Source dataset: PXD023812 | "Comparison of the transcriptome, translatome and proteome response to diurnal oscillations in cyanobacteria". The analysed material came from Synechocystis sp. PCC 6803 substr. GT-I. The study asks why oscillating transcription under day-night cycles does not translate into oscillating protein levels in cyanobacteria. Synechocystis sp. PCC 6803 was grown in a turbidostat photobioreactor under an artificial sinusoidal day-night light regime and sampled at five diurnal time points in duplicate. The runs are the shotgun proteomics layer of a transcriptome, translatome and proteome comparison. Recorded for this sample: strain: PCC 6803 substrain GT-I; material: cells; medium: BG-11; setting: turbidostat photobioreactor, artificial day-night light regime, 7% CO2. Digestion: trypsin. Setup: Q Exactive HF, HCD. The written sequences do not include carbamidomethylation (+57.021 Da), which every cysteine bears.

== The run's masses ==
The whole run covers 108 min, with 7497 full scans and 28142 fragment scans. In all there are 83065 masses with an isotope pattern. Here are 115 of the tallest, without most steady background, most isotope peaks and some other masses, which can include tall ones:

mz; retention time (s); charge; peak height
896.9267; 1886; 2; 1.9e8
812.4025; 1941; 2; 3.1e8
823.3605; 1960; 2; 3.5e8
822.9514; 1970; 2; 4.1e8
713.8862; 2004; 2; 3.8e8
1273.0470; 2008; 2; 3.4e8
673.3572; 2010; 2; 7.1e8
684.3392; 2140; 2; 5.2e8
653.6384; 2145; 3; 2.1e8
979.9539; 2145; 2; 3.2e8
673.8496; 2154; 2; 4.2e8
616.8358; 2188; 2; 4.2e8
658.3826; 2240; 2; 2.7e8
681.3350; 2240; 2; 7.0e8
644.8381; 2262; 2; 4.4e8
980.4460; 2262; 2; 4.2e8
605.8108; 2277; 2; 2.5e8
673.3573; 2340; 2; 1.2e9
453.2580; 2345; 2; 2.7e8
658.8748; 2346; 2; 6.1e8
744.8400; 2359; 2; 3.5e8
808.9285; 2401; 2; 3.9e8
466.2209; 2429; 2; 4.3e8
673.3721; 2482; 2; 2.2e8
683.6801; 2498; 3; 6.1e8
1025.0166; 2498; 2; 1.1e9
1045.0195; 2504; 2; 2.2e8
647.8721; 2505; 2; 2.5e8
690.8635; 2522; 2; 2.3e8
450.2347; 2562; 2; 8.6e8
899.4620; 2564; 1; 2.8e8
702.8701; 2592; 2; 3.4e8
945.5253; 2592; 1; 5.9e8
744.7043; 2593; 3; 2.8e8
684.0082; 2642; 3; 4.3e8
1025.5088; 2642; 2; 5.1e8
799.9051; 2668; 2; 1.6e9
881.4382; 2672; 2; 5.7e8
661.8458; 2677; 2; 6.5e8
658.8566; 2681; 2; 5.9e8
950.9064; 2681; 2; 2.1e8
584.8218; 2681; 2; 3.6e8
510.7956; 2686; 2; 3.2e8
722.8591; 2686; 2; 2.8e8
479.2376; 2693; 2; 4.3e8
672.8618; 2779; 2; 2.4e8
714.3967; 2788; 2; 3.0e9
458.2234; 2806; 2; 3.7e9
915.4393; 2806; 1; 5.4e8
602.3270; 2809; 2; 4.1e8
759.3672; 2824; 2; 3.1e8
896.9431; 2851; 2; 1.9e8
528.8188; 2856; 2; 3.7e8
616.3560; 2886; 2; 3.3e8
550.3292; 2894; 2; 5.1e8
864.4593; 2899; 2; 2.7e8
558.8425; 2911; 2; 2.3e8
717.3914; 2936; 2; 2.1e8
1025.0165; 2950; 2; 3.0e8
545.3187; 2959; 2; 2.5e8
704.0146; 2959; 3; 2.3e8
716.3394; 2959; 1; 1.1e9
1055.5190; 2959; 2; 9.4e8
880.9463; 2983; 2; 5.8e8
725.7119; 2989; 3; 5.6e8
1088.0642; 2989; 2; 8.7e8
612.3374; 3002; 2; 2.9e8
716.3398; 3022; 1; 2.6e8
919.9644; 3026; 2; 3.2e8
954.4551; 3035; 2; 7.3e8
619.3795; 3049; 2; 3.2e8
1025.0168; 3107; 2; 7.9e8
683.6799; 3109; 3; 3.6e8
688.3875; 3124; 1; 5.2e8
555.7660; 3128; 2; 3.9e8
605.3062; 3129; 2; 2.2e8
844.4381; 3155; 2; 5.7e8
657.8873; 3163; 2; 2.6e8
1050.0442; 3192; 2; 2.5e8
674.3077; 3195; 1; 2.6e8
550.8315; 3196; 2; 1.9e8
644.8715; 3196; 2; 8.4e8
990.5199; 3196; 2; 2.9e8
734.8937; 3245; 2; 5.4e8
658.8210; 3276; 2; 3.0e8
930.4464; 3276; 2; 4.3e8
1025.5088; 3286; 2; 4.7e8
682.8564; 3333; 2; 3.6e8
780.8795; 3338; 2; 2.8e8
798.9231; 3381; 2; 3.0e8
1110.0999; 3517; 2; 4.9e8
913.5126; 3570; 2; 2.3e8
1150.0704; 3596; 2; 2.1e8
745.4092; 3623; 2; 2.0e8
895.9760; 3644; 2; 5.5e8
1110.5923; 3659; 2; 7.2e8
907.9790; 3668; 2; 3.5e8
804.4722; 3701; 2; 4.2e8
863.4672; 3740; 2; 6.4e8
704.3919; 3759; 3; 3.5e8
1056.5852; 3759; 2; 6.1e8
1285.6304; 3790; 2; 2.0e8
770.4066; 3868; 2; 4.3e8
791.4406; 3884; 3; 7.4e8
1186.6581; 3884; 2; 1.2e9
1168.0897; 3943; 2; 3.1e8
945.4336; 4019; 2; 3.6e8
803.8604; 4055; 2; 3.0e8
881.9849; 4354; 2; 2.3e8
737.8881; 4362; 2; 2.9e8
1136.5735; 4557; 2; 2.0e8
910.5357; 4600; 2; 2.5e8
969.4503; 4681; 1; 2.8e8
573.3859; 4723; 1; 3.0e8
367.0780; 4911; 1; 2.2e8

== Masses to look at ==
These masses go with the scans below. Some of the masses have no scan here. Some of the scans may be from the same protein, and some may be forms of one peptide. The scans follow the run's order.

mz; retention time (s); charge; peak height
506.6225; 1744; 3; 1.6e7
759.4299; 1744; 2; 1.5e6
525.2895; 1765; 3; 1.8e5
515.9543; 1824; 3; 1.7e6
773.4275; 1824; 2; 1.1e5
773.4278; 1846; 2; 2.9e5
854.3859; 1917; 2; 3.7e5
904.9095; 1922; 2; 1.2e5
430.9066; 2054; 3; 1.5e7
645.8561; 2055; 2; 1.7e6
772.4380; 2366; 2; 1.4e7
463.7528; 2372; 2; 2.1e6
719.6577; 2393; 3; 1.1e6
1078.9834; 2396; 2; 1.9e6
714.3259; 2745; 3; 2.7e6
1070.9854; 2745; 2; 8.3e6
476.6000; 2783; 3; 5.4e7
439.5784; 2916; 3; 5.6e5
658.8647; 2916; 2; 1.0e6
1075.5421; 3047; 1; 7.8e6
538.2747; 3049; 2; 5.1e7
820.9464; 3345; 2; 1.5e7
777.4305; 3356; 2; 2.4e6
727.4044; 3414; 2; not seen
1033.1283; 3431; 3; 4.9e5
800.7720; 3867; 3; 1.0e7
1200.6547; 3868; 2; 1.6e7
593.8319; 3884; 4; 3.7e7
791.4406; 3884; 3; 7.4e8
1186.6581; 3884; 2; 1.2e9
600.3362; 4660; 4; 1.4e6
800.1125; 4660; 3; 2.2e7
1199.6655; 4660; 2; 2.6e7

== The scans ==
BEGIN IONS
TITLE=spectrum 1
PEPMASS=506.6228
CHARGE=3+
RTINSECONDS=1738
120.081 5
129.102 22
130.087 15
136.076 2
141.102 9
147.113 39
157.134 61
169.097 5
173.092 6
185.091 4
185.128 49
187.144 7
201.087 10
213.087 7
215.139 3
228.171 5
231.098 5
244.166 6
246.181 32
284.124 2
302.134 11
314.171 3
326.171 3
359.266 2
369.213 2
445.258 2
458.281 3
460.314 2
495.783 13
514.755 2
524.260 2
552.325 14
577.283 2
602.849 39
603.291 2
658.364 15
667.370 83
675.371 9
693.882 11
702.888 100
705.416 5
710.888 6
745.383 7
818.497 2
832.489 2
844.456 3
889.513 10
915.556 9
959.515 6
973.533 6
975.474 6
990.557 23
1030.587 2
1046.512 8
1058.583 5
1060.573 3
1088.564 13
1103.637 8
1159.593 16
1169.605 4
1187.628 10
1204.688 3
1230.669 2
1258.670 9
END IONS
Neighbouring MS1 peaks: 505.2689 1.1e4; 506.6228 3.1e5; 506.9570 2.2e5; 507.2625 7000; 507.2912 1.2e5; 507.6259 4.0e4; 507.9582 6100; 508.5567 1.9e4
Rank 1: IAETLTGSRETIVK (99%)
Peak identities: 702.888 y13^2; 667.370 y12^2; 157.134 a2; 185.128 b2; 147.113 y1; 602.849 y11^2; 246.181 y2; 990.557 y9; 129.102 y1-18; 1159.593 b11; 130.087 y1-17; 658.364 y12-18^2; 552.325 y10^2; 495.783 y9^2; 302.134 internal AET; 693.882 y13-18^2; 201.087 internal AE; 889.513 y8; 1103.637 y10; 213.087 internal ET-18; 187.144 internal TL-28; 173.092 internal AE-28; 973.533 y9-17; 231.098 internal ET; 228.171 y2-18; 314.171 b3; 1204.688 y11; 215.139 internal TL; 284.124 internal AET-18; 460.314 y4; 832.489 y7; 445.258 y8^2; 359.266 y3

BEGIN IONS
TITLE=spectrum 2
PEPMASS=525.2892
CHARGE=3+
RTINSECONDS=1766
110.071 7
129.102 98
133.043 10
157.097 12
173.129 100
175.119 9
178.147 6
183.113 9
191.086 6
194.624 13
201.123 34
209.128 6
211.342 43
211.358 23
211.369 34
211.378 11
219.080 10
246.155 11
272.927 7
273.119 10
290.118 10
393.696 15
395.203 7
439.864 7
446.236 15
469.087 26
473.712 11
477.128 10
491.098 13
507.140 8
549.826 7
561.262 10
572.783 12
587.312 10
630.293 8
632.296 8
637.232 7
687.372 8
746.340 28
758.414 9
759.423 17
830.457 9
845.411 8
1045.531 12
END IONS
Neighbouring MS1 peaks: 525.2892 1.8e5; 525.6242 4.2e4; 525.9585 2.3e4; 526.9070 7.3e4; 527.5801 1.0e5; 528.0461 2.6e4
Rank 1: SIVTKSIVNADAEAR (99%)
Peak identities: 173.129 a2; 201.123 b2; 746.340 y7; 446.236 y4; 1045.531 y10; 246.155 y2; 587.312 y11^2; 561.262 y5; 175.119 y1; 183.113 b2-18; 687.372 y13^2; 632.296 y6; 845.411 y8

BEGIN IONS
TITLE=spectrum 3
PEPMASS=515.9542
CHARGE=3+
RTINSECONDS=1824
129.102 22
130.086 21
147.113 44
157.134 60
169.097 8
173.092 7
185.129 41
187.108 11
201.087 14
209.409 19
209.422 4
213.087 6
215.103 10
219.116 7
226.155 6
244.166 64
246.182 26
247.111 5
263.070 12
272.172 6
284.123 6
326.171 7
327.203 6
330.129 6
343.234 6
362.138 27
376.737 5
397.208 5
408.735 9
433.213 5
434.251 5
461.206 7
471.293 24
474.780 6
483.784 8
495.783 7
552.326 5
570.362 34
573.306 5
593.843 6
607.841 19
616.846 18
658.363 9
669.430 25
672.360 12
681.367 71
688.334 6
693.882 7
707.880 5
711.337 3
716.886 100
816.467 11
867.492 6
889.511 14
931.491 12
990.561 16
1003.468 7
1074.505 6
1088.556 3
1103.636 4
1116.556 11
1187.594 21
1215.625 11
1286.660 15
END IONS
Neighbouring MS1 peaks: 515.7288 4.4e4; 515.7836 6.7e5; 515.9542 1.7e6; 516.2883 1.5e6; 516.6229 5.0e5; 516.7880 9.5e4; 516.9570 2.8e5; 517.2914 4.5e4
Compared with scan 1, this peptide measures about 27.99 Da heavier. The peaks in common include that scan's b2, y1, y2, y8, y9, y9^2, y10 and y10^2. Moved by the same mass, divided by the ion's charge: scan 1's b11 to 1187.594, y11^2 to 616.846, y12^2 to 681.367, y13^2 to 716.886.
Rank 1: IAET(fo)LTGSRETIVK (90%)
Peak identities: 716.886 y13^2; 681.367 y12^2; 157.134 a2; 147.113 y1; 185.129 b2; 246.182 y2; 129.102 y1-18; 1187.594 b11; 130.086 y1-17; 607.841 y11-18^2; 616.846 y11^2; 990.561 y9; 201.087 internal AE; 889.511 y8; 672.360 y12-18^2; 173.092 internal AE-28; 495.783 y9^2; 330.129 internal AET(fo); 707.880 y13-18^2; 552.326 y10^2; 1103.636 y10

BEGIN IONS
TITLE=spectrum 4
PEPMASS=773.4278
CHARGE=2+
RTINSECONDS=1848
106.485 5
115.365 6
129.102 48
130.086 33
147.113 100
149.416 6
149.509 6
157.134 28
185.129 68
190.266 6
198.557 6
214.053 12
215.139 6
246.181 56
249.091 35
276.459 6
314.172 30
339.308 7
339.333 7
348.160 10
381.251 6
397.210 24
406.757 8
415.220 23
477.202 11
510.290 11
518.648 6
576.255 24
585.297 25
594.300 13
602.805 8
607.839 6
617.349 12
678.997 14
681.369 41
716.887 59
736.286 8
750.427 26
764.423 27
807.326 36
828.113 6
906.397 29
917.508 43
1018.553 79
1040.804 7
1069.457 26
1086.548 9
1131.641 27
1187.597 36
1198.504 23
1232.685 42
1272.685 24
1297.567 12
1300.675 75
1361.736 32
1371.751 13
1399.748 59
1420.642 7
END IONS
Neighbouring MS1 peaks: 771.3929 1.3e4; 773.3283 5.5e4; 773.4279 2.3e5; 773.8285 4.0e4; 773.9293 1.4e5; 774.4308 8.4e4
The same neutral mass as scan 3, in a different charge state and at about the same time. A modification may sit on another residue here, which would move the fragments between the two sites. The peaks in common include scan 3's b2, b11, y1, y2, y12^2 and y13^2.
Rank 1: IAETLTGS(fo)RETIVK (70%); else IAETLTGSRET(fo)IVK (15%)
The site of the modification is ambiguous.
Peak identities for the first candidate: 147.113 y1; 1018.553 y9; 1300.675 b12; 185.129 b2; 1399.748 b13; 716.887 y13^2; 246.181 y2; 129.102 y1-18; 917.508 y8; 1232.685 y11; 681.369 y12^2; 1187.597 b11; 130.086 y1-17; 1361.736 y12; 314.172 b3; 157.134 a2; 1131.641 y10; 764.423 parent-18^2; 585.297 b11-18^2; 397.210 b4-18; 1272.685 a12; 415.220 b4; 1371.751 a13; 594.300 b11^2; 510.290 b5-18; 1086.548 b10; 607.839 y11-18^2; 215.139 internal TL

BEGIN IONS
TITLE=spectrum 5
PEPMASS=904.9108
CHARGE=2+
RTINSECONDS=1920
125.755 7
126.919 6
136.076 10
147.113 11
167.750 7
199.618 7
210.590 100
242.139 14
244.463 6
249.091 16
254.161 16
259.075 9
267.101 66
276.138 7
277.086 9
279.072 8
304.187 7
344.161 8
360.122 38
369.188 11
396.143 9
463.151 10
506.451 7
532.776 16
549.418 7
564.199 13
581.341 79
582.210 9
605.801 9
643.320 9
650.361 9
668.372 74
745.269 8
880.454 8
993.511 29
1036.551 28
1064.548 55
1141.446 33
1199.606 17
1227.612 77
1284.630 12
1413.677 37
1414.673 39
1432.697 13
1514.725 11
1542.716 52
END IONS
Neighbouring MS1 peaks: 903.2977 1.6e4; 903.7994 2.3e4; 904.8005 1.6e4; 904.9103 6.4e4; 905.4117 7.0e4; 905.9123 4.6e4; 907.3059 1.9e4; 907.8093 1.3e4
Rank 1: RPDIVSPGGNAYGEEM(ox)T (99%)
Peak identities: 581.341 b5; 1227.612 b12; 668.372 b6; 267.101 y2; 1064.548 b11; 1542.716 b15; 1414.673 b14 13C; 1413.677 b14; 1141.446 y11; 993.511 b10; 1036.551 a11; 249.091 y2-18; 254.161 b2; 532.776 b11^2; 564.199 y5-18; 1284.630 b13; 1514.725 a15; 369.188 b3; 463.151 internal GEEM(ox); 136.076 immonium Y; 650.361 b6-18; 582.210 y5; 396.143 y3; 605.801 b12-17^2; 277.086 internal EM(ox); 259.075 internal EM(ox)-18; 745.269 y6

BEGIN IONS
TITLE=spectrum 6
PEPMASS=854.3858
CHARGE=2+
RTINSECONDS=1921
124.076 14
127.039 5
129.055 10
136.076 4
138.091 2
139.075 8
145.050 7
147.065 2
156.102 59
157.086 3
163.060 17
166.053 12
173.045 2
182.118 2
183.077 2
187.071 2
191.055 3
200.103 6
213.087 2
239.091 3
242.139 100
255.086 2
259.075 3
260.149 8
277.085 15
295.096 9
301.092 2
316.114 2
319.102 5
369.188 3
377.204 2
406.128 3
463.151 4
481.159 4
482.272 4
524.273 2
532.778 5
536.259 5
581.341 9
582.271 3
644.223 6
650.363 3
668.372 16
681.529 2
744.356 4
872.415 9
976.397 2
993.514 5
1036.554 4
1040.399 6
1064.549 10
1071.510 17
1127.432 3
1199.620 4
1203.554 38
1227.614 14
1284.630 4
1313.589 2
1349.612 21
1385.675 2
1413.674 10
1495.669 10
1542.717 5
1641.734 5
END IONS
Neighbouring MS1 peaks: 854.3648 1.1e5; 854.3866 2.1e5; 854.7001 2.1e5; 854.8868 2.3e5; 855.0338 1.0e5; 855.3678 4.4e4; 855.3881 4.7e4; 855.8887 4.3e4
Against scan 5, this peptide measures about 101.05 Da lighter. Recurring here: that scan's b6, b10, b11, b11^2, b12, b13, b14 and b15. Shifted by that mass: that scan's y2 to 166.053 (y1 here), y3 to 295.096 (y2 here), y5 to 481.159 (y4 here), y6 to 644.223 (y5 here), y11 to 1040.399 (y10 here).
Rank 1: RPDIVSPGGNAYGEEM(ox) (99%)
Peak identities: 668.372 b6; 277.085 y2-18; 1227.614 b12; 166.053 y1; 1413.674 b14; 1064.549 b11; 295.096 y2; 581.341 b5; 1040.399 y10; 644.223 y5; 532.778 b11^2; 1542.717 b15; 993.514 b10; 481.159 y4; 1199.620 a12; 1036.554 a11; 136.076 immonium Y; 463.151 y4-18; 1284.630 b13; 482.272 b4; 1127.432 y11; 369.188 b3; 650.363 b6-18; 406.128 y3-18; 1385.675 a14; 976.397 y10-64; 316.114 internal GEE

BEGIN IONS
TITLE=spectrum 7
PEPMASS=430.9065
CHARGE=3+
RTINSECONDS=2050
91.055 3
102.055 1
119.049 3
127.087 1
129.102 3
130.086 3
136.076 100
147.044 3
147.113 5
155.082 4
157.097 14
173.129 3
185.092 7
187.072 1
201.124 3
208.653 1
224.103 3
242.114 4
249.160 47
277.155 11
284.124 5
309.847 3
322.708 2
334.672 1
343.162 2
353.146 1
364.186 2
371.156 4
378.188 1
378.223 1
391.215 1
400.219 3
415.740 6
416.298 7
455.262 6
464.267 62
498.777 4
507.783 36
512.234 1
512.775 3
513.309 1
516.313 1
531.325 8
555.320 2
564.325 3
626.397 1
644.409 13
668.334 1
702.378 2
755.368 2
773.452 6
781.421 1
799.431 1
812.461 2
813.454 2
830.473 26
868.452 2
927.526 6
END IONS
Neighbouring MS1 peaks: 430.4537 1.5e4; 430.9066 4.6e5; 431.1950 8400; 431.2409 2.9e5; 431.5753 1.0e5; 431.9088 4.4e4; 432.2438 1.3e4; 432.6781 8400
Rank 1: YLSPGELDRIK (99%)
Peak identities: 136.076 immonium Y; 464.267 y8^2; 249.160 a2; 507.783 y9^2; 830.473 y7; 157.097 internal SP-28; 644.409 y5; 277.155 b2; 531.325 y4; 185.092 internal SP; 416.298 y3; 773.452 y6; 415.740 y7^2; 455.262 y8-18^2; 927.526 y8; 284.124 internal PGE; 147.113 y1; 155.082 internal PG; 498.777 y9-18^2; 242.114 internal SPG; 371.156 internal SPGE; 129.102 y1-18; 173.129 internal LS-28; 130.086 y1-17; 201.124 internal LS; 224.103 internal SPG-18; 309.847 y8^3; 564.325 y10^2; 812.461 y7-18; 322.708 y5^2; 813.454 y7-17; 555.320 y10-18^2; 364.186 b3; 102.055 immonium E; 127.087 internal PG-28; 626.397 y5-18; 512.234 internal PGELD; 668.334 internal PGELDR; 378.223 y6-18^2; 187.072 internal GE; 208.653 y3^2; 513.309 y4-18

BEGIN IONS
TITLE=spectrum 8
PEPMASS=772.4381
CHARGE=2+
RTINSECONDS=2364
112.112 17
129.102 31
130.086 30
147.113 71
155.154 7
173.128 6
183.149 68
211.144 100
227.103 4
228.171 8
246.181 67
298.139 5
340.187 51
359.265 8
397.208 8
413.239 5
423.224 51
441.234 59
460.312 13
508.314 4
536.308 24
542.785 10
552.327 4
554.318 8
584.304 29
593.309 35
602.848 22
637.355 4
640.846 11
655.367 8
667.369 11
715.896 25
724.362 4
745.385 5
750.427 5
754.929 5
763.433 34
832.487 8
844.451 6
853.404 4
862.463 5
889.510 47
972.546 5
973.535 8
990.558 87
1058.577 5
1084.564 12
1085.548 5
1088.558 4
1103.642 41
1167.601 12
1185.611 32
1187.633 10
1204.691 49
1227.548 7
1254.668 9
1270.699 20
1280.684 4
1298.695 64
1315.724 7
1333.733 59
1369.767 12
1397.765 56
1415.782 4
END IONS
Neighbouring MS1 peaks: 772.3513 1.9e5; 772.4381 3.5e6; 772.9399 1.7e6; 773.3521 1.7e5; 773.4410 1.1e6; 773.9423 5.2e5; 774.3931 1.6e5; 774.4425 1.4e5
Relative to scan 1, the neutral mass is about 26.02 Da heavier. Recurring here: that scan's y7, y8, y9, y10, y10^2, y11, y11^2 and y12^2. Shifted by that mass: that scan's b2 to 211.144, b3 to 340.187, b11 to 1185.611.
Rank 1: (+26)-IAETLTGSRETIVK (50%)
Peak identities: 211.144 b2; 990.558 y9; 147.113 y1; 183.149 a2; 246.181 y2; 1298.695 b12; 441.234 b4; 1333.733 y12; 1397.765 b13; 340.187 b3; 423.224 b4-18; 1204.691 y11; 889.510 y8; 1103.642 y10; 593.309 b11^2; 763.433 parent-18^2; 1185.611 b11; 129.102 y1-18; 130.086 y1-17; 584.304 b11-18^2; 536.308 b5-18; 602.848 y11^2; 1270.699 a12; 112.112 a1; 460.312 y4; 1084.564 b10; 1369.767 a13; 1167.601 b11-18; 667.369 y12^2; 640.846 b12-18^2; 542.785 b10^2; 832.487 y7; 973.535 y9-17; 655.367 b6; 228.171 y2-18; 359.265 y3; 554.318 b5; 1315.724 y12-18; 972.546 y9-18; 413.239 a4; 552.327 y10^2; 637.355 b6-18; 1280.684 b12-18

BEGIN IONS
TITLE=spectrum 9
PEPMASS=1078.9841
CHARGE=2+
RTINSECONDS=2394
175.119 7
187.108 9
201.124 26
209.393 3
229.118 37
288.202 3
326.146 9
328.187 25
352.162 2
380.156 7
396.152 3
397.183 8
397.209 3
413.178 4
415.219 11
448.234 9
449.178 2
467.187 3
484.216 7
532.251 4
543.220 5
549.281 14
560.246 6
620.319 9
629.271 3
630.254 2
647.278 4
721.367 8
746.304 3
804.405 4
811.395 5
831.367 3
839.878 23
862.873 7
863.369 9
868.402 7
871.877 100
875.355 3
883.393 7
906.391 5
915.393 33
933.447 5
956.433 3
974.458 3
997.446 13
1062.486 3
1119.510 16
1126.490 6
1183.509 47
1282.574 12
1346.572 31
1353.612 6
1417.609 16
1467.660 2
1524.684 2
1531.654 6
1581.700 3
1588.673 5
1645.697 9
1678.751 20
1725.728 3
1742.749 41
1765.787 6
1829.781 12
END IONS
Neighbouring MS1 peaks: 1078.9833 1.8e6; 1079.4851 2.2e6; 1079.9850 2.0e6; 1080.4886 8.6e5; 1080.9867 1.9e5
Rank 1: DIVSPGGNAYGEEM(ox)TATCLR (99%)
Peak identities: 871.877 y16^2; 1183.509 y10; 1742.749 y16; 229.118 b2; 915.393 y17^2; 1346.572 y11; 201.124 a2; 328.187 b3; 839.878 y16-64^2; 1678.751 y16-64; 1119.510 y10-64; 1417.609 y12; 549.281 y4; 997.446 y8; 1829.781 y17; 1282.574 y11-64; 415.219 b4; 187.108 internal VS; 863.369 y16-17^2; 448.234 y3; 1645.697 y15; 620.319 y5; 326.146 internal PGGN; 397.183 internal PGGNA; 721.367 y6; 883.393 y17-64^2; 175.119 y1; 862.873 y16-18^2; 868.402 y7; 1531.654 y13; 1353.612 y12-64; 560.246 internal PGGNAY; 1126.490 y9; 1765.787 y17-64; 906.391 y17-18^2; 1588.673 y14; 933.447 y8-64; 811.395 b9; 532.251 y4-17; 804.405 y7-64; 1581.700 y15-64; 288.202 y2; 1725.728 y16-17; 397.209 b4-18; 1062.486 y9-64; 974.458 b10; 1467.660 y13-64; 1524.684 y14-64

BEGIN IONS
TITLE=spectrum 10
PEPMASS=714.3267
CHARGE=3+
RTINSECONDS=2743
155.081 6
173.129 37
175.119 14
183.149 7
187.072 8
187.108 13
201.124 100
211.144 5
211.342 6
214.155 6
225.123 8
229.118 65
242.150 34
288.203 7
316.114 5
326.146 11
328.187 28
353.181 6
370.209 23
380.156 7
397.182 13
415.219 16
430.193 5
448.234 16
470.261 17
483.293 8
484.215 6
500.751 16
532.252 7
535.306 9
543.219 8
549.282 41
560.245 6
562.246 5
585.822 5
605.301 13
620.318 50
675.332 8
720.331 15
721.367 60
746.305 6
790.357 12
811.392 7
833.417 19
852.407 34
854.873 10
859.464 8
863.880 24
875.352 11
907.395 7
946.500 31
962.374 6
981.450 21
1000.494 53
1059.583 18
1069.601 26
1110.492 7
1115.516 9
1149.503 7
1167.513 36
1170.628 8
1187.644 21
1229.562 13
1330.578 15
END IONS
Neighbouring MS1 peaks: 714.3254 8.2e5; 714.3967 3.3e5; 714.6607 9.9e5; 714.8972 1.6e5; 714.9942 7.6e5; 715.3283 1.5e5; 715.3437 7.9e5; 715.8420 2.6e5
Compared with scan 9, the neutral mass is about 16.00 Da lighter. Recurring here: scan 9's b4, b9, y1, y2, y3, y4, y5 and y6. Shifted by that mass: scan 9's y7 to 852.407, y8 to 981.450, y9 to 1110.492, y10 to 1167.513, y11 to 1330.578.
Rank 1: DIVSPGGNAYGEEMTATCLR (99%)
Peak identities: 201.124 a2; 229.118 b2; 721.367 y6; 620.318 y5; 549.282 y4; 1167.513 y10; 852.407 y7; 328.187 b3; 863.880 y16^2; 981.450 y8; 448.234 y3; 415.219 b4; 1330.578 y11; 175.119 y1; 187.108 internal VS; 397.182 internal PGGNA; 326.146 internal PGGN; 854.873 y16-18^2; 187.072 internal GE; 811.392 b9; 1149.503 y10-18; 288.203 y2; 532.252 y4-17; 1110.492 y9; 907.395 y17^2; 155.081 internal PG; 560.245 internal PGGNAY; 316.114 internal GEE

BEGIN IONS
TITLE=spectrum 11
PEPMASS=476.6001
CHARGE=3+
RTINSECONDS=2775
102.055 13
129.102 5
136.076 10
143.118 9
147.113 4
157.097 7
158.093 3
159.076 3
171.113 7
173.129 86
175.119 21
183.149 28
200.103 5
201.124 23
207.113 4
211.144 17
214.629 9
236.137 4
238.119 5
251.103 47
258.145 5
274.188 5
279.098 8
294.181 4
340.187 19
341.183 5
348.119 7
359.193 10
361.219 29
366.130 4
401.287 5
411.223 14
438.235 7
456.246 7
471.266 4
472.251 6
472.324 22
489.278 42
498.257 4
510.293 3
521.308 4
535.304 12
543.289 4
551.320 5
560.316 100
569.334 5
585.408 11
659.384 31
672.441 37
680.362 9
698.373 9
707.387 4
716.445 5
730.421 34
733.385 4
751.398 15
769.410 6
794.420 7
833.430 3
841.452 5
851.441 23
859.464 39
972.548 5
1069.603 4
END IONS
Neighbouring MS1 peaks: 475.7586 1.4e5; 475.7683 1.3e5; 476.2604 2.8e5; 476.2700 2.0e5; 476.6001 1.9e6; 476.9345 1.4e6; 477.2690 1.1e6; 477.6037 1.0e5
Rank 1: SLGTPIEAVAQSVR (99%)
Peak identities: 560.316 y5; 173.129 a2; 489.278 y4; 859.464 y8; 730.421 y7; 659.384 y6; 361.219 y3; 183.149 internal PI-28; 201.124 b2; 175.119 y1; 340.187 internal PIE; 211.144 internal PI; 751.398 b8-18; 411.223 internal PIEA; 102.055 immonium E; 535.304 y10^2; 359.193 b4; 680.362 b7-18; 698.373 b7; 143.118 internal LG-28; 438.235 b5-18; 456.246 b5; 171.113 internal LG; 472.251 y4-17; 769.410 b8; 200.103 internal AQ; 551.320 b6-18; 972.548 y9; 569.334 b6; 841.452 y8-18; 258.145 b3; 341.183 b4-18; 274.188 y2; 543.289 y5-17; 1069.603 y10; 471.266 y4-18; 236.137 y4-18^2; 159.076 internal GT; 510.293 internal PIEAV; 158.093 y1-17

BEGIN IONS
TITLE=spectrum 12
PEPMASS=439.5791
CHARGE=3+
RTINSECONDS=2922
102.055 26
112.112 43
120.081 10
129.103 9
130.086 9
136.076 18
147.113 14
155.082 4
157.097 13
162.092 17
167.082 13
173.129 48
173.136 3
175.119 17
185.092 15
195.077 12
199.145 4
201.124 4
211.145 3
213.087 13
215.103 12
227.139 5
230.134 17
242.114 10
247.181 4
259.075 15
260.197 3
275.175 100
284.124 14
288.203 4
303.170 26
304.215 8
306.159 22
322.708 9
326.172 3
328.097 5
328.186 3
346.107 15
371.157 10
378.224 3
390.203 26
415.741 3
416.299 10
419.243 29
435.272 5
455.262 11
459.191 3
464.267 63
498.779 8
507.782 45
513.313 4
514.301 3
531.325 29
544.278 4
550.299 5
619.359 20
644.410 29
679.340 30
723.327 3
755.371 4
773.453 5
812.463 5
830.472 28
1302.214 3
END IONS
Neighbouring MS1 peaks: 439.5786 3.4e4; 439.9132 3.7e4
Against scan 7, this peptide measures about 26.02 Da heavier. Shared peaks include scan 7's y4, y5, y5^2, y6, y7, y7^2, y8^2 and y9^2. Shifted by that mass: that scan's b2 to 303.170, b3 to 390.203.
Rank 1: (+26)-YLSPGELDRIK (90%)
Peak identities: 275.175 a2; 464.267 y8^2; 173.129 internal LS-28; 507.782 y9^2; 531.325 y4; 644.410 y5; 830.472 y7; 303.170 b2; 390.203 b3; 102.055 immonium E; 136.076 immonium Y; 162.092 a1; 185.092 internal SP; 284.124 internal PGE; 147.113 y1; 157.097 internal SP-28; 167.082 internal SP-18; 455.262 y8-18^2; 416.299 y3; 371.157 internal SPGE; 242.114 internal SPG; 322.708 y5^2; 130.086 y1-17; 129.103 y1-18; 498.779 y9-18^2; 773.453 y6; 812.463 y7-18; 155.082 internal PG; 513.313 y4-18; 544.278 b5; 201.124 internal LS; 260.197 y2; 378.224 y6-18^2; 415.741 y7^2; 514.301 y4-17

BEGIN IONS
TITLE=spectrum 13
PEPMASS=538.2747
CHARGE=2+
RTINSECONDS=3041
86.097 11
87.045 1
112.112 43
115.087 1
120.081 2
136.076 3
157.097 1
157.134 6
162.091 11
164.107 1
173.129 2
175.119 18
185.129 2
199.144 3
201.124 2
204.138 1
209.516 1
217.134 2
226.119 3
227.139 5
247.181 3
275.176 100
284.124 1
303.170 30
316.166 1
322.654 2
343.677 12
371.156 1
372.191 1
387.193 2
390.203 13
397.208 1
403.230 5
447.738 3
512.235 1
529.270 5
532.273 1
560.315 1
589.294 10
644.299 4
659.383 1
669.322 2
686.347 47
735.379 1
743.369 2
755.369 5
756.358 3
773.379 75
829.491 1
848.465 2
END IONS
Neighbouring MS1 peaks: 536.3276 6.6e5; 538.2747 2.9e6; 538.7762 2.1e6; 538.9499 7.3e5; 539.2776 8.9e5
Compared with scan 12, the neutral mass is about 241.18 Da lighter. Shared peaks include that scan's b2 and b3. Moved by the same mass, divided by the ion's charge: scan 12's y3 to 175.119 (y1 here), y5 to 403.230 (y3 here), y6 to 532.273 (y4 here), y7 to 589.294 (y5 here), y8^2 to 343.677 (y6^2 here).
Rank 1: (+26)-YLSPGELDR (85%)
Peak identities: 275.176 a2; 773.379 y7; 686.347 y6; 303.170 b2; 175.119 y1; 390.203 b3; 343.677 y6^2; 86.097 immonium L/I; 162.091 a1; 589.294 y5; 529.270 parent-18^2; 755.369 y7-18; 403.230 y3; 136.076 immonium Y; 756.358 y7-17; 387.193 y7^2; 201.124 internal LS; 669.322 y6-17; 173.129 internal LS-28; 284.124 internal PGE; 371.156 internal SPGE; 532.273 y4; 512.235 internal PGELD; 372.191 b3-18; 397.208 internal PGEL

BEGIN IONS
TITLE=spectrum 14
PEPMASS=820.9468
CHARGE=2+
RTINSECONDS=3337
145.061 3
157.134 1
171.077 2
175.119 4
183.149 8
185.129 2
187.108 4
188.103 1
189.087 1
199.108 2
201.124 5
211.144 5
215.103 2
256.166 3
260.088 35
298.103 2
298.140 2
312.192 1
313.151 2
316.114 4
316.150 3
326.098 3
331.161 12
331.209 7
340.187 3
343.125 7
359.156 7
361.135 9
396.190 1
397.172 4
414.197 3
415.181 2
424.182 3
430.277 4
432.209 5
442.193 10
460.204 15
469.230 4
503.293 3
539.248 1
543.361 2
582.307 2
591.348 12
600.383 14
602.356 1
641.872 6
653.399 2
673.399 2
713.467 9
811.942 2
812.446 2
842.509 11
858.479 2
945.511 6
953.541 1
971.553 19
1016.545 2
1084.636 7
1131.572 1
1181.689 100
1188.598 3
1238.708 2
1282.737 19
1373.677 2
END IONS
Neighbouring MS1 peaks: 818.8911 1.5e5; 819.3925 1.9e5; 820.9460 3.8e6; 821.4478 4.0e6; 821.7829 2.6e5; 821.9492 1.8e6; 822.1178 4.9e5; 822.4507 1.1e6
Rank 1: SGDVTPIEEIGLVGVR (99%)
Peak identities: 1181.689 y11; 260.088 b3; 971.553 y9; 1282.737 y12; 460.204 b5; 600.383 y6; 331.161 a4; 591.348 y11^2; 842.509 y8; 442.193 b5-18; 713.467 y7; 183.149 internal PI-28; 331.209 y3; 359.156 b4; 1084.636 y10; 641.872 y12^2; 432.209 a5; 201.124 internal VT; 211.144 internal PI; 175.119 y1; 469.230 internal PIEE; 187.108 internal DV-28; 430.277 y4; 340.187 internal PIE; 316.150 internal DVT; 256.166 internal VGV; 145.061 b2; 543.361 y5; 812.446 parent-18^2 13C; 298.140 internal DVT-18; 215.103 internal DV; 199.108 internal TP; 811.942 parent-18^2; 312.192 internal TPI; 539.248 b6-18; 953.541 y9-18

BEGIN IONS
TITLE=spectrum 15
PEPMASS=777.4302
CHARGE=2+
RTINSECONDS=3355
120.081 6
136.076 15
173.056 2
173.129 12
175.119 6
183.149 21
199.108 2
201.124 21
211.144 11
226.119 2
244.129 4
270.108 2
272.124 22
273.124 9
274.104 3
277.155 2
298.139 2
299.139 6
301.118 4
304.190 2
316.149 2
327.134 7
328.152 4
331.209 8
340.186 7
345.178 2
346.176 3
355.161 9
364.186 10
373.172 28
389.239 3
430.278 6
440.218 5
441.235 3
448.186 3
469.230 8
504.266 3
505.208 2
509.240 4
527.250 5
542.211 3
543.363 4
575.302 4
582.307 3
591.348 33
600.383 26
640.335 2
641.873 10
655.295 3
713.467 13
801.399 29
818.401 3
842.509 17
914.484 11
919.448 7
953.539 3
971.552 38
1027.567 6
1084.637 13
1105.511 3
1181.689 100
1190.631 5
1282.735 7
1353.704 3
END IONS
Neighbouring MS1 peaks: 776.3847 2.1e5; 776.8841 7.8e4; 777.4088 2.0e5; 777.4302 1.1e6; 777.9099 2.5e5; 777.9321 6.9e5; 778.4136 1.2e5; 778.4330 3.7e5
Compared with scan 14, the neutral mass is about 87.03 Da lighter. The peaks in common include that scan's y7, y8, y9, y10, y11, y11^2, y12 and y12^2. Moved by the same mass: scan 14's b3 to 173.056 (b2 here), b4 to 272.124 (b3 here), b5 to 373.172 (b4 here).
Rank 1: GDVTPIEEIGLVGVR (99%)
Peak identities: 1181.689 y11; 971.552 y9; 591.348 y11^2; 373.172 b4; 600.383 y6; 272.124 b3; 183.149 internal PI-28; 201.124 internal VT; 842.509 y8; 713.467 y7; 1084.637 y10; 173.129 internal VT-28; 211.144 internal PI; 641.873 y12^2; 355.161 b4-18; 469.230 internal PIEE; 331.209 y3; 340.186 internal PIE; 1282.735 y12; 175.119 y1; 430.278 y4; 244.129 a3; 543.363 y5; 441.235 internal TPIE; 953.539 y9-18; 316.149 internal DVT; 345.178 a4; 199.108 internal TP; 298.139 internal DVT-18; 173.056 b2

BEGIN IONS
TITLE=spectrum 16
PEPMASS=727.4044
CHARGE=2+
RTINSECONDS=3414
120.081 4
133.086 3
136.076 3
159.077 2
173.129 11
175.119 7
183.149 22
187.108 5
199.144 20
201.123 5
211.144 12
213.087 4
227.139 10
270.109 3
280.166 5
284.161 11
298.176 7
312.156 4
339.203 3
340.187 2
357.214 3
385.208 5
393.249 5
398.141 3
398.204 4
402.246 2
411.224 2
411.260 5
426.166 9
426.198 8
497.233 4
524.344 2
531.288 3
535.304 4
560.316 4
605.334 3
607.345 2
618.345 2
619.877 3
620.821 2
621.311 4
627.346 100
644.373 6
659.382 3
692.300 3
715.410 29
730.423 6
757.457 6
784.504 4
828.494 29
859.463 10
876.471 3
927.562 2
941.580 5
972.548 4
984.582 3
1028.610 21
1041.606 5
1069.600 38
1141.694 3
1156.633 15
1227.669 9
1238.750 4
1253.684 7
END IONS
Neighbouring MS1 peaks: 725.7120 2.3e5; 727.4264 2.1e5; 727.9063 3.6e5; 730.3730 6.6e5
Relative to scan 11, the neutral mass is about 26.02 Da heavier. Recurring here: scan 11's y1, y5, y6, y7, y8, y9, y10 and y10^2. Shifted by that mass: scan 11's b2 to 227.139, b3 to 284.161, b4 to 385.208.
Rank 1: (+26)-SLGTPIEAVAQSVR (70%)
Peak identities: 1069.600 y10; 199.144 a2; 284.161 b3; 227.139 b2; 859.463 y8; 1227.669 y12; 175.119 y1; 730.423 y7; 385.208 b4; 535.304 y10^2; 972.548 y9; 560.316 y5; 605.334 y12-18^2; 659.382 y6; 357.214 a4; 411.224 internal PIEA; 340.187 internal PIE

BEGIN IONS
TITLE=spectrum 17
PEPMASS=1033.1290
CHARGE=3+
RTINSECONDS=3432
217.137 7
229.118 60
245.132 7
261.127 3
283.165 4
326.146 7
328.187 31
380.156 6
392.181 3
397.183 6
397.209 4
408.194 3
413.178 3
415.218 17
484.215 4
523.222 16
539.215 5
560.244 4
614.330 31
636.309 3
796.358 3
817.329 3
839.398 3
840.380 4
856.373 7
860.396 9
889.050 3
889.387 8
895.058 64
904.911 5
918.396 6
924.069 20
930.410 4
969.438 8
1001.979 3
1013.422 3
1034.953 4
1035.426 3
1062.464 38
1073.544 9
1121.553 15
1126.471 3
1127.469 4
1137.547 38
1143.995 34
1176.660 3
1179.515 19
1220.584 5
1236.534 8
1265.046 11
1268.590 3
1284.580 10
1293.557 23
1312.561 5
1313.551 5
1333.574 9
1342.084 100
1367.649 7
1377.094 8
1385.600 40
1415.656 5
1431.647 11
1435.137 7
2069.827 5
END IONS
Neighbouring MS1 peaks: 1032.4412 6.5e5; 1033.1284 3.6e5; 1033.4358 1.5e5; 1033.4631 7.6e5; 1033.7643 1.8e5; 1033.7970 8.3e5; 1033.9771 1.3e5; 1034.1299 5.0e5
Relative to scan 10, the neutral mass is about 956.41 Da heavier. Recurring here: scan 10's b2, b3 and b4. Shifted by that mass, divided by the ion's charge: scan 10's y16^2 to 1342.084 (y23^2 here), y17^2 to 1385.600 (y24^2 here).
Rank 1: DIVSPGGNAYGEEMTATCLRDMDYYLR (99%)
Peak identities: 1342.084 y23^2; 229.118 b2; 1385.600 y24^2; 1062.464 y17^2; 1143.995 y18^2; 328.187 b3; 614.330 y4; 1293.557 y22^2; 924.069 y24^3; 1179.515 y19^2; 415.218 b4; 1265.046 y21^2; 1333.574 y23-17^2; 860.396 y6; 969.438 y15^2; 1236.534 y20^2; 1377.094 y24-17^2; 1435.137 y25^2; 326.146 internal PGGN; 397.183 internal PGGNA; 904.911 y14^2; 397.209 b4-18; 560.244 internal PGGNAY; 839.398 y13^2

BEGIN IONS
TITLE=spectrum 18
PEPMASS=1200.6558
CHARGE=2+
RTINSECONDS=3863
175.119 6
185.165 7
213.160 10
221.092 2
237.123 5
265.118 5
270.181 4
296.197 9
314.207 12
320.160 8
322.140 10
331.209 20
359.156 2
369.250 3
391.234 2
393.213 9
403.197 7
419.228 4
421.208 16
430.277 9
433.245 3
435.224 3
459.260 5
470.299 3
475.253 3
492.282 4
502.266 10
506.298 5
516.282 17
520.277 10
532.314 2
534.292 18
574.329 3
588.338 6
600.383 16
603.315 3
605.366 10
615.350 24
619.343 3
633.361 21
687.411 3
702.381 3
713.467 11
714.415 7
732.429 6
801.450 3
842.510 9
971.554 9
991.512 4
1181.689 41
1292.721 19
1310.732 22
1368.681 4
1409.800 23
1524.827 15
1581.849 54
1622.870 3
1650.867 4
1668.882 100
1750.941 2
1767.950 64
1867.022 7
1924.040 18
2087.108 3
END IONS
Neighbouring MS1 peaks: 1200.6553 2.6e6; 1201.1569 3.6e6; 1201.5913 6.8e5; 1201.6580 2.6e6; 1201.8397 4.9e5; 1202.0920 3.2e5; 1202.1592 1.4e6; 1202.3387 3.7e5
Compared with scan 14, the neutral mass is about 759.42 Da heavier. Shared peaks include that scan's y1, y3, y4, y6, y7, y8, y9 and y11.
Rank 1: LVTYGVVSGDVT(fo)PIEEIGLVGVR (90%)
Peak identities: 1668.882 y16; 1767.950 y17; 1581.849 y15; 1181.689 y11; 615.350 b6-18; 1409.800 y13; 1310.732 y12; 633.361 b6; 331.209 y3; 1292.721 y12-18; 534.292 b5; 1924.040 y19; 516.282 b5-18; 600.383 y6; 421.208 internal VTYG; 1524.827 y14; 314.207 b3; 713.467 y7; 605.366 a6; 322.140 internal TYG; 213.160 b2; 842.510 y8; 296.197 b3-18; 971.554 y9; 430.277 y4; 320.160 internal YGV; 1867.022 y18; 714.415 b7-18; 185.165 a2; 732.429 b7; 175.119 y1; 265.118 internal TY; 237.123 internal TY-28; 459.260 b4-18; 506.298 a5; 991.512 b10; 419.228 internal YGVV; 1650.867 y16-18; 270.181 internal GLV; 369.250 internal LVGV; 2087.108 y20; 801.450 b8-18; 359.156 internal VSGD; 221.092 internal YG

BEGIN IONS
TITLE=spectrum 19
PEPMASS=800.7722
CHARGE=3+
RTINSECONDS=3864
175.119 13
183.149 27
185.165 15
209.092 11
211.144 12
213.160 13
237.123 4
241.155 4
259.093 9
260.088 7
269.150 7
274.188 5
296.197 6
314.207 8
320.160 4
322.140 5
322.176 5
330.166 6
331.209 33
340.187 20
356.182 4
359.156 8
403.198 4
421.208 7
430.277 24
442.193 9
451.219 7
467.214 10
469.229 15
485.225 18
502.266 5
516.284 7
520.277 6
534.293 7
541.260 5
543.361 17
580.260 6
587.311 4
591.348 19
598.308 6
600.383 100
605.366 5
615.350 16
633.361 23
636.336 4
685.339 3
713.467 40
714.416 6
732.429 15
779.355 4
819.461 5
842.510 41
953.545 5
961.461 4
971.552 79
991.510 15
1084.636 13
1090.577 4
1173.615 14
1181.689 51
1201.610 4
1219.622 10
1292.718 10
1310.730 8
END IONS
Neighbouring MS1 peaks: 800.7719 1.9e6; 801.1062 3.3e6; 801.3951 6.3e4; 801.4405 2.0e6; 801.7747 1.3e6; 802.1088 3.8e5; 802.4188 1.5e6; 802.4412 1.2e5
Same neutral mass as scan 18, in a different charge state and at about the same time. The peaks in common include scan 18's y3, y4, y6, y7, y8, y9, y11 and y12.
Rank 1: LVTYGVVSGDVT(fo)PIEEIGLVGVR (90%)
Peak identities: 600.383 y6; 971.552 y9; 1181.689 y11; 842.510 y8; 713.467 y7; 331.209 y3; 183.149 internal PI-28; 430.277 y4; 633.361 b6; 340.187 internal T(fo)PI; 591.348 y11^2; 543.361 y5; 615.350 b6-18; 732.429 b7; 991.510 b10; 185.165 a2; 469.229 internal T(fo)PIE; 213.160 b2; 175.119 y1; 1084.636 y10; 211.144 internal PI; 1219.622 b12; 1292.718 y12-18; 259.093 internal EE; 314.207 b3; 359.156 internal VSGD; 1310.730 y12; 260.088 internal SGD; 421.208 internal VTYG; 516.284 b5-18; 534.293 b5; 296.197 b3-18; 714.416 b7-18; 274.188 y2; 953.545 y9-18; 819.461 b8; 605.366 a6; 322.140 internal TYG; 322.176 internal T(fo)PI-18; 1090.577 b11; 320.160 internal YGV; 1201.610 b12-18

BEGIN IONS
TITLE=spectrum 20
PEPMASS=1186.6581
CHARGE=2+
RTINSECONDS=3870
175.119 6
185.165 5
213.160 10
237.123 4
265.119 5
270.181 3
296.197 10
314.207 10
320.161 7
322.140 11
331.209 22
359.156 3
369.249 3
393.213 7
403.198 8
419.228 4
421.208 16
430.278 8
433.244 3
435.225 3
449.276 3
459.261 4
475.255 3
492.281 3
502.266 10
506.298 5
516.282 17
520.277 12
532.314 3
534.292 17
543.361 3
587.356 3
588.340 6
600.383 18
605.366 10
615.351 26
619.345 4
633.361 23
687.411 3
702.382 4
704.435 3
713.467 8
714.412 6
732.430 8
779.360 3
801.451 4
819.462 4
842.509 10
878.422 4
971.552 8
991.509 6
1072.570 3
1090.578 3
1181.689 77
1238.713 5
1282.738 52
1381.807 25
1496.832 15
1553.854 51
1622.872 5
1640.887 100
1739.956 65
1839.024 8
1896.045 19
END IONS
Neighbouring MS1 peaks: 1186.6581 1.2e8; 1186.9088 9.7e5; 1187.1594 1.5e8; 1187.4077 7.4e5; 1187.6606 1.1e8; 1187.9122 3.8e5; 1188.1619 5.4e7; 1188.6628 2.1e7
Against scan 19, the neutral mass is about 27.99 Da lighter. Shared peaks include that scan's y3, y4, y5, y6, y7, y8, y9 and y11. Moved by the same mass: that scan's y12 to 1282.738.
Rank 1: LVTYGVVSGDVTPIEEIGLVGVR (99%)
Peak identities: 1640.887 y16; 1181.689 y11; 1739.956 y17; 1282.738 y12; 1553.854 y15; 615.351 b6-18; 1381.807 y13; 633.361 b6; 331.209 y3; 1896.045 y19; 600.383 y6; 516.282 b5-18; 534.292 b5; 421.208 internal VTYG; 1496.832 y14; 322.140 internal TYG; 314.207 b3; 605.366 a6; 842.509 y8; 296.197 b3-18; 213.160 b2; 1839.024 y18; 713.467 y7; 430.278 y4; 971.552 y9; 732.430 b7; 320.161 internal YGV; 714.412 b7-18; 991.509 b10; 175.119 y1; 185.165 a2; 506.298 a5; 265.119 internal TY; 1622.872 y16-18; 459.261 b4-18; 419.228 internal YGVV; 237.123 internal TY-28; 819.462 b8; 801.451 b8-18; 270.181 internal GLV; 359.156 internal VSGD; 369.249 internal LVGV; 704.435 a7; 1090.578 b11; 543.361 y5; 1072.570 b11-18

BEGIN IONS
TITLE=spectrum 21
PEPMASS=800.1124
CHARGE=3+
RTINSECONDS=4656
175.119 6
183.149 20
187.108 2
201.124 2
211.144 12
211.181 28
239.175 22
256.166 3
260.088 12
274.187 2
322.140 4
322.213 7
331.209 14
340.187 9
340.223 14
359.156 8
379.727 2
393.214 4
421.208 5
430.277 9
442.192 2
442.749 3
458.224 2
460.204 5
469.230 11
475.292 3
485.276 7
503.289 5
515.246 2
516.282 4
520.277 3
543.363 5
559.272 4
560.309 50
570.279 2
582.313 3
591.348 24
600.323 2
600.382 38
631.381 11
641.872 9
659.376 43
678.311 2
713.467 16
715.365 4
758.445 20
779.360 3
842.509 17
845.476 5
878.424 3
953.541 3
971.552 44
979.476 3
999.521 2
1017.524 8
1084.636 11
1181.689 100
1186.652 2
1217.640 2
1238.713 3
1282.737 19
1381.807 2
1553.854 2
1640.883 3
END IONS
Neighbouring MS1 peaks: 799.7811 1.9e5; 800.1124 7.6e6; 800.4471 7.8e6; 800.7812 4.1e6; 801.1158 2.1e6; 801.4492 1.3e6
Relative to scan 20, this peptide measures about 26.01 Da heavier. Recurring here: that scan's y7, y8, y9, y11, y12, y13, y15 and y16. Moved by the same mass: scan 20's b2 to 239.175, b3 to 340.223, b5 to 560.309, b6 to 659.376, b7 to 758.445.
Rank 1: (+26)-LVTYGVVSGDVTPIEEIGLVGVR (90%)
Peak identities: 1181.689 y11; 560.309 b5; 971.552 y9; 659.376 b6; 600.382 y6; 211.181 a2; 591.348 y11^2; 239.175 b2; 183.149 internal PI-28; 758.445 b7; 1282.737 y12; 842.509 y8; 713.467 y7; 340.223 b3; 331.209 y3; 260.088 internal SGD; 211.144 internal PI; 1084.636 y10; 469.230 internal PIEE; 631.381 a6; 430.277 y4; 340.187 internal PIE; 641.872 y12^2; 1017.524 b10; 359.156 internal VSGD; 485.276 b4-18; 322.213 b3-18; 175.119 y1; 543.363 y5; 421.208 internal VTYG; 503.289 b4; 845.476 b8; 322.140 internal TYG; 953.541 y9-18; 1640.883 y16; 256.166 internal GVV; 582.313 internal PIEEI; 475.292 a4; 274.187 y2; 1553.854 y15; 201.124 internal VT; 999.521 b10-18; 1381.807 y13; 187.108 internal VS; 1217.640 b12

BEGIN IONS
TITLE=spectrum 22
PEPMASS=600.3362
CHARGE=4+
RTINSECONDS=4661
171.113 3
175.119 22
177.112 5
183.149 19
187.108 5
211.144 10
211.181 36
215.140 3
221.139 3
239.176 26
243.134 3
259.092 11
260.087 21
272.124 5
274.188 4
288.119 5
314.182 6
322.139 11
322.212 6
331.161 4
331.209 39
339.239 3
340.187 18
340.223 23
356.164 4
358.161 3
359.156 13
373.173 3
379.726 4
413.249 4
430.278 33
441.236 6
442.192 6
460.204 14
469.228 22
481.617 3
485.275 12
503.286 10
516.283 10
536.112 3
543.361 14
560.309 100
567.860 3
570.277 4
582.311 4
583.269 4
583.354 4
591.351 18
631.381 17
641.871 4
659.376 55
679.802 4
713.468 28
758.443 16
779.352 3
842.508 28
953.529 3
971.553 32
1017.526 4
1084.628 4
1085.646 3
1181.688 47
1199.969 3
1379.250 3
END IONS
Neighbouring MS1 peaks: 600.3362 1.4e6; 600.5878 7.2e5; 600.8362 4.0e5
The same neutral mass as scan 21, at another charge and at about the same time. Shared peaks include that scan's y5, y7, y8, y9, y10, y11, y11^2 and y12^2.
Rank 1: (+26)-LVTYGVVSGDVTPIEEIGLVGVR (90%)
Peak identities: 560.309 b5; 659.376 b6; 1181.688 y11; 331.209 y3; 211.181 a2; 430.278 y4; 971.553 y9; 842.508 y8; 713.468 y7; 239.176 b2; 340.223 b3; 175.119 y1; 469.228 internal PIEE; 260.087 internal SGD; 183.149 internal PI-28; 340.187 internal PIE; 591.351 y11^2; 631.381 a6; 758.443 b7; 543.361 y5; 359.156 internal VSGD; 485.275 b4-18; 259.092 internal EE; 322.139 internal TYG; 503.286 b4; 211.144 internal PI; 314.182 y3-17; 322.212 b3-18; 441.236 internal TPIE; 272.124 internal GDV; 187.108 internal VS; 641.871 y12^2; 583.354 y6-17; 274.188 y2; 582.311 internal PIEEI; 1084.628 y10; 413.249 y4-17; 1017.526 b10; 215.140 internal IE-28; 373.173 internal GDVT; 243.134 internal IE; 171.113 internal IG

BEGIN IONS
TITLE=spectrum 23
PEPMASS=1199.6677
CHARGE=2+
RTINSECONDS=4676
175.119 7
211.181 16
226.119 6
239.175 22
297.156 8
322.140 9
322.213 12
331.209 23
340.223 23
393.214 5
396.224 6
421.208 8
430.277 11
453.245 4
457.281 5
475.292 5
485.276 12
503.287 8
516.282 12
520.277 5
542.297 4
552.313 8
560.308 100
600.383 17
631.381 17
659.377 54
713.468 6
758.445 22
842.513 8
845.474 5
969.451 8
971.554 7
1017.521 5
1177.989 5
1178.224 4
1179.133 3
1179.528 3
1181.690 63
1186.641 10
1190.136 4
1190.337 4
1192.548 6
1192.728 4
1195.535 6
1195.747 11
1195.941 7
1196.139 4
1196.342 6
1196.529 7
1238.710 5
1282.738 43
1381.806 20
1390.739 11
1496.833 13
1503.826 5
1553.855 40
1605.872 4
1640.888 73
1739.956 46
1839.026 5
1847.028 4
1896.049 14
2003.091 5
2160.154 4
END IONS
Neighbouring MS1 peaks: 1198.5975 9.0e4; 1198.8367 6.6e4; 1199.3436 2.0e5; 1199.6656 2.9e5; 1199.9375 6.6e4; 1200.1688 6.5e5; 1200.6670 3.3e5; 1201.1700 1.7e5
Same neutral mass as scan 22, in a different charge state and at about the same time. Shared peaks include that scan's b10, y1, y3, y4, y7, y8, y9 and y11.
Rank 1: (+26)-LVTYGVVSGDVTPIEEIGLVGVR (90%)
Peak identities: 560.308 b5; 1640.888 y16; 1181.690 y11; 659.377 b6; 1739.956 y17; 1282.738 y12; 1553.855 y15; 340.223 b3; 331.209 y3; 239.175 b2; 758.445 b7; 1381.806 y13; 631.381 a6; 600.383 y6; 211.181 a2; 1896.049 y19; 1496.833 y14; 485.276 b4-18; 322.213 b3-18; 430.277 y4; 322.140 internal TYG; 503.287 b4; 421.208 internal VTYG; 842.513 y8; 971.554 y9; 175.119 y1; 713.468 y7; 1839.026 y18; 1017.521 b10; 475.292 a4; 845.474 b8; 2160.154 y21; 542.297 b5-18

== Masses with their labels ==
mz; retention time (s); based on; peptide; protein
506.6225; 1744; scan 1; IAETLTGSRETIVK; apcA
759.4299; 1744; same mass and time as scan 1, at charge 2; IAETLTGSRETIVK; apcA
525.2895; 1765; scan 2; SIVTKSIVNADAEAR; apcA
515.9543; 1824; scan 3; IAET(fo)LTGSRETIVK; apcA
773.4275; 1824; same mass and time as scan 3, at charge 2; IAET(fo)LTGSRETIVK; apcA
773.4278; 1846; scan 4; IAETLTGS(fo)RETIVK (site uncertain); apcA
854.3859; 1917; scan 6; RPDIVSPGGNAYGEEM(ox); apcA
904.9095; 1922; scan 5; RPDIVSPGGNAYGEEM(ox)T; apcA
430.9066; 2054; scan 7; YLSPGELDRIK; apcA
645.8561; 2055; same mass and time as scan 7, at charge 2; YLSPGELDRIK; apcA
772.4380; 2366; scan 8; (+26)-IAETLTGSRETIVK (uncertain); apcA, if the peptide is right
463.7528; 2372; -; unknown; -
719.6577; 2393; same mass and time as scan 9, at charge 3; DIVSPGGNAYGEEM(ox)TATCLR; apcA
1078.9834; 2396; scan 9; DIVSPGGNAYGEEM(ox)TATCLR; apcA
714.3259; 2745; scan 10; DIVSPGGNAYGEEMTATCLR; apcA
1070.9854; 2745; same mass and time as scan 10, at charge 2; DIVSPGGNAYGEEMTATCLR; apcA
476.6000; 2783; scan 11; SLGTPIEAVAQSVR; apcA
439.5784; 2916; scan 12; (+26)-YLSPGELDRIK; apcA
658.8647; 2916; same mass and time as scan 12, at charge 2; (+26)-YLSPGELDRIK; apcA
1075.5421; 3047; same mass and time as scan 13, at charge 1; (+26)-YLSPGELDR; apcA
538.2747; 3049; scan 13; (+26)-YLSPGELDR; apcA
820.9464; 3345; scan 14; SGDVTPIEEIGLVGVR; apcA
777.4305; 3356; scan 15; GDVTPIEEIGLVGVR; apcA
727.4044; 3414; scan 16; (+26)-SLGTPIEAVAQSVR (uncertain); apcA, if the peptide is right
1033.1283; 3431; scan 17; DIVSPGGNAYGEEMTATCLRDMDYYLR; apcA
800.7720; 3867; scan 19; LVTYGVVSGDVT(fo)PIEEIGLVGVR; apcA
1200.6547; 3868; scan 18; LVTYGVVSGDVT(fo)PIEEIGLVGVR; apcA
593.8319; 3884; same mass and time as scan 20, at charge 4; LVTYGVVSGDVTPIEEIGLVGVR; apcA
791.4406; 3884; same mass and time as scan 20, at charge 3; LVTYGVVSGDVTPIEEIGLVGVR; apcA
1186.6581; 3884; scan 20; LVTYGVVSGDVTPIEEIGLVGVR; apcA
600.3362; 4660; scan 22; (+26)-LVTYGVVSGDVTPIEEIGLVGVR; apcA
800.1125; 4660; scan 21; (+26)-LVTYGVVSGDVTPIEEIGLVGVR; apcA
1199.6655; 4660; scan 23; (+26)-LVTYGVVSGDVTPIEEIGLVGVR; apcA

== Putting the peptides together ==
- Scans 1, 2, 3, 4, 5, 6, 7, 9, 10, 11, 12, 13, 14, 15, 17, 18, 19, 20, 21, 22 and 23: 12 peptides of Allophycocyanin alpha chain (apcA, Q01951). These scans cover residues 2-27, 39-52, 62-113 and 118-131 of its 161 residues. Scans 8 and 16 may belong here too.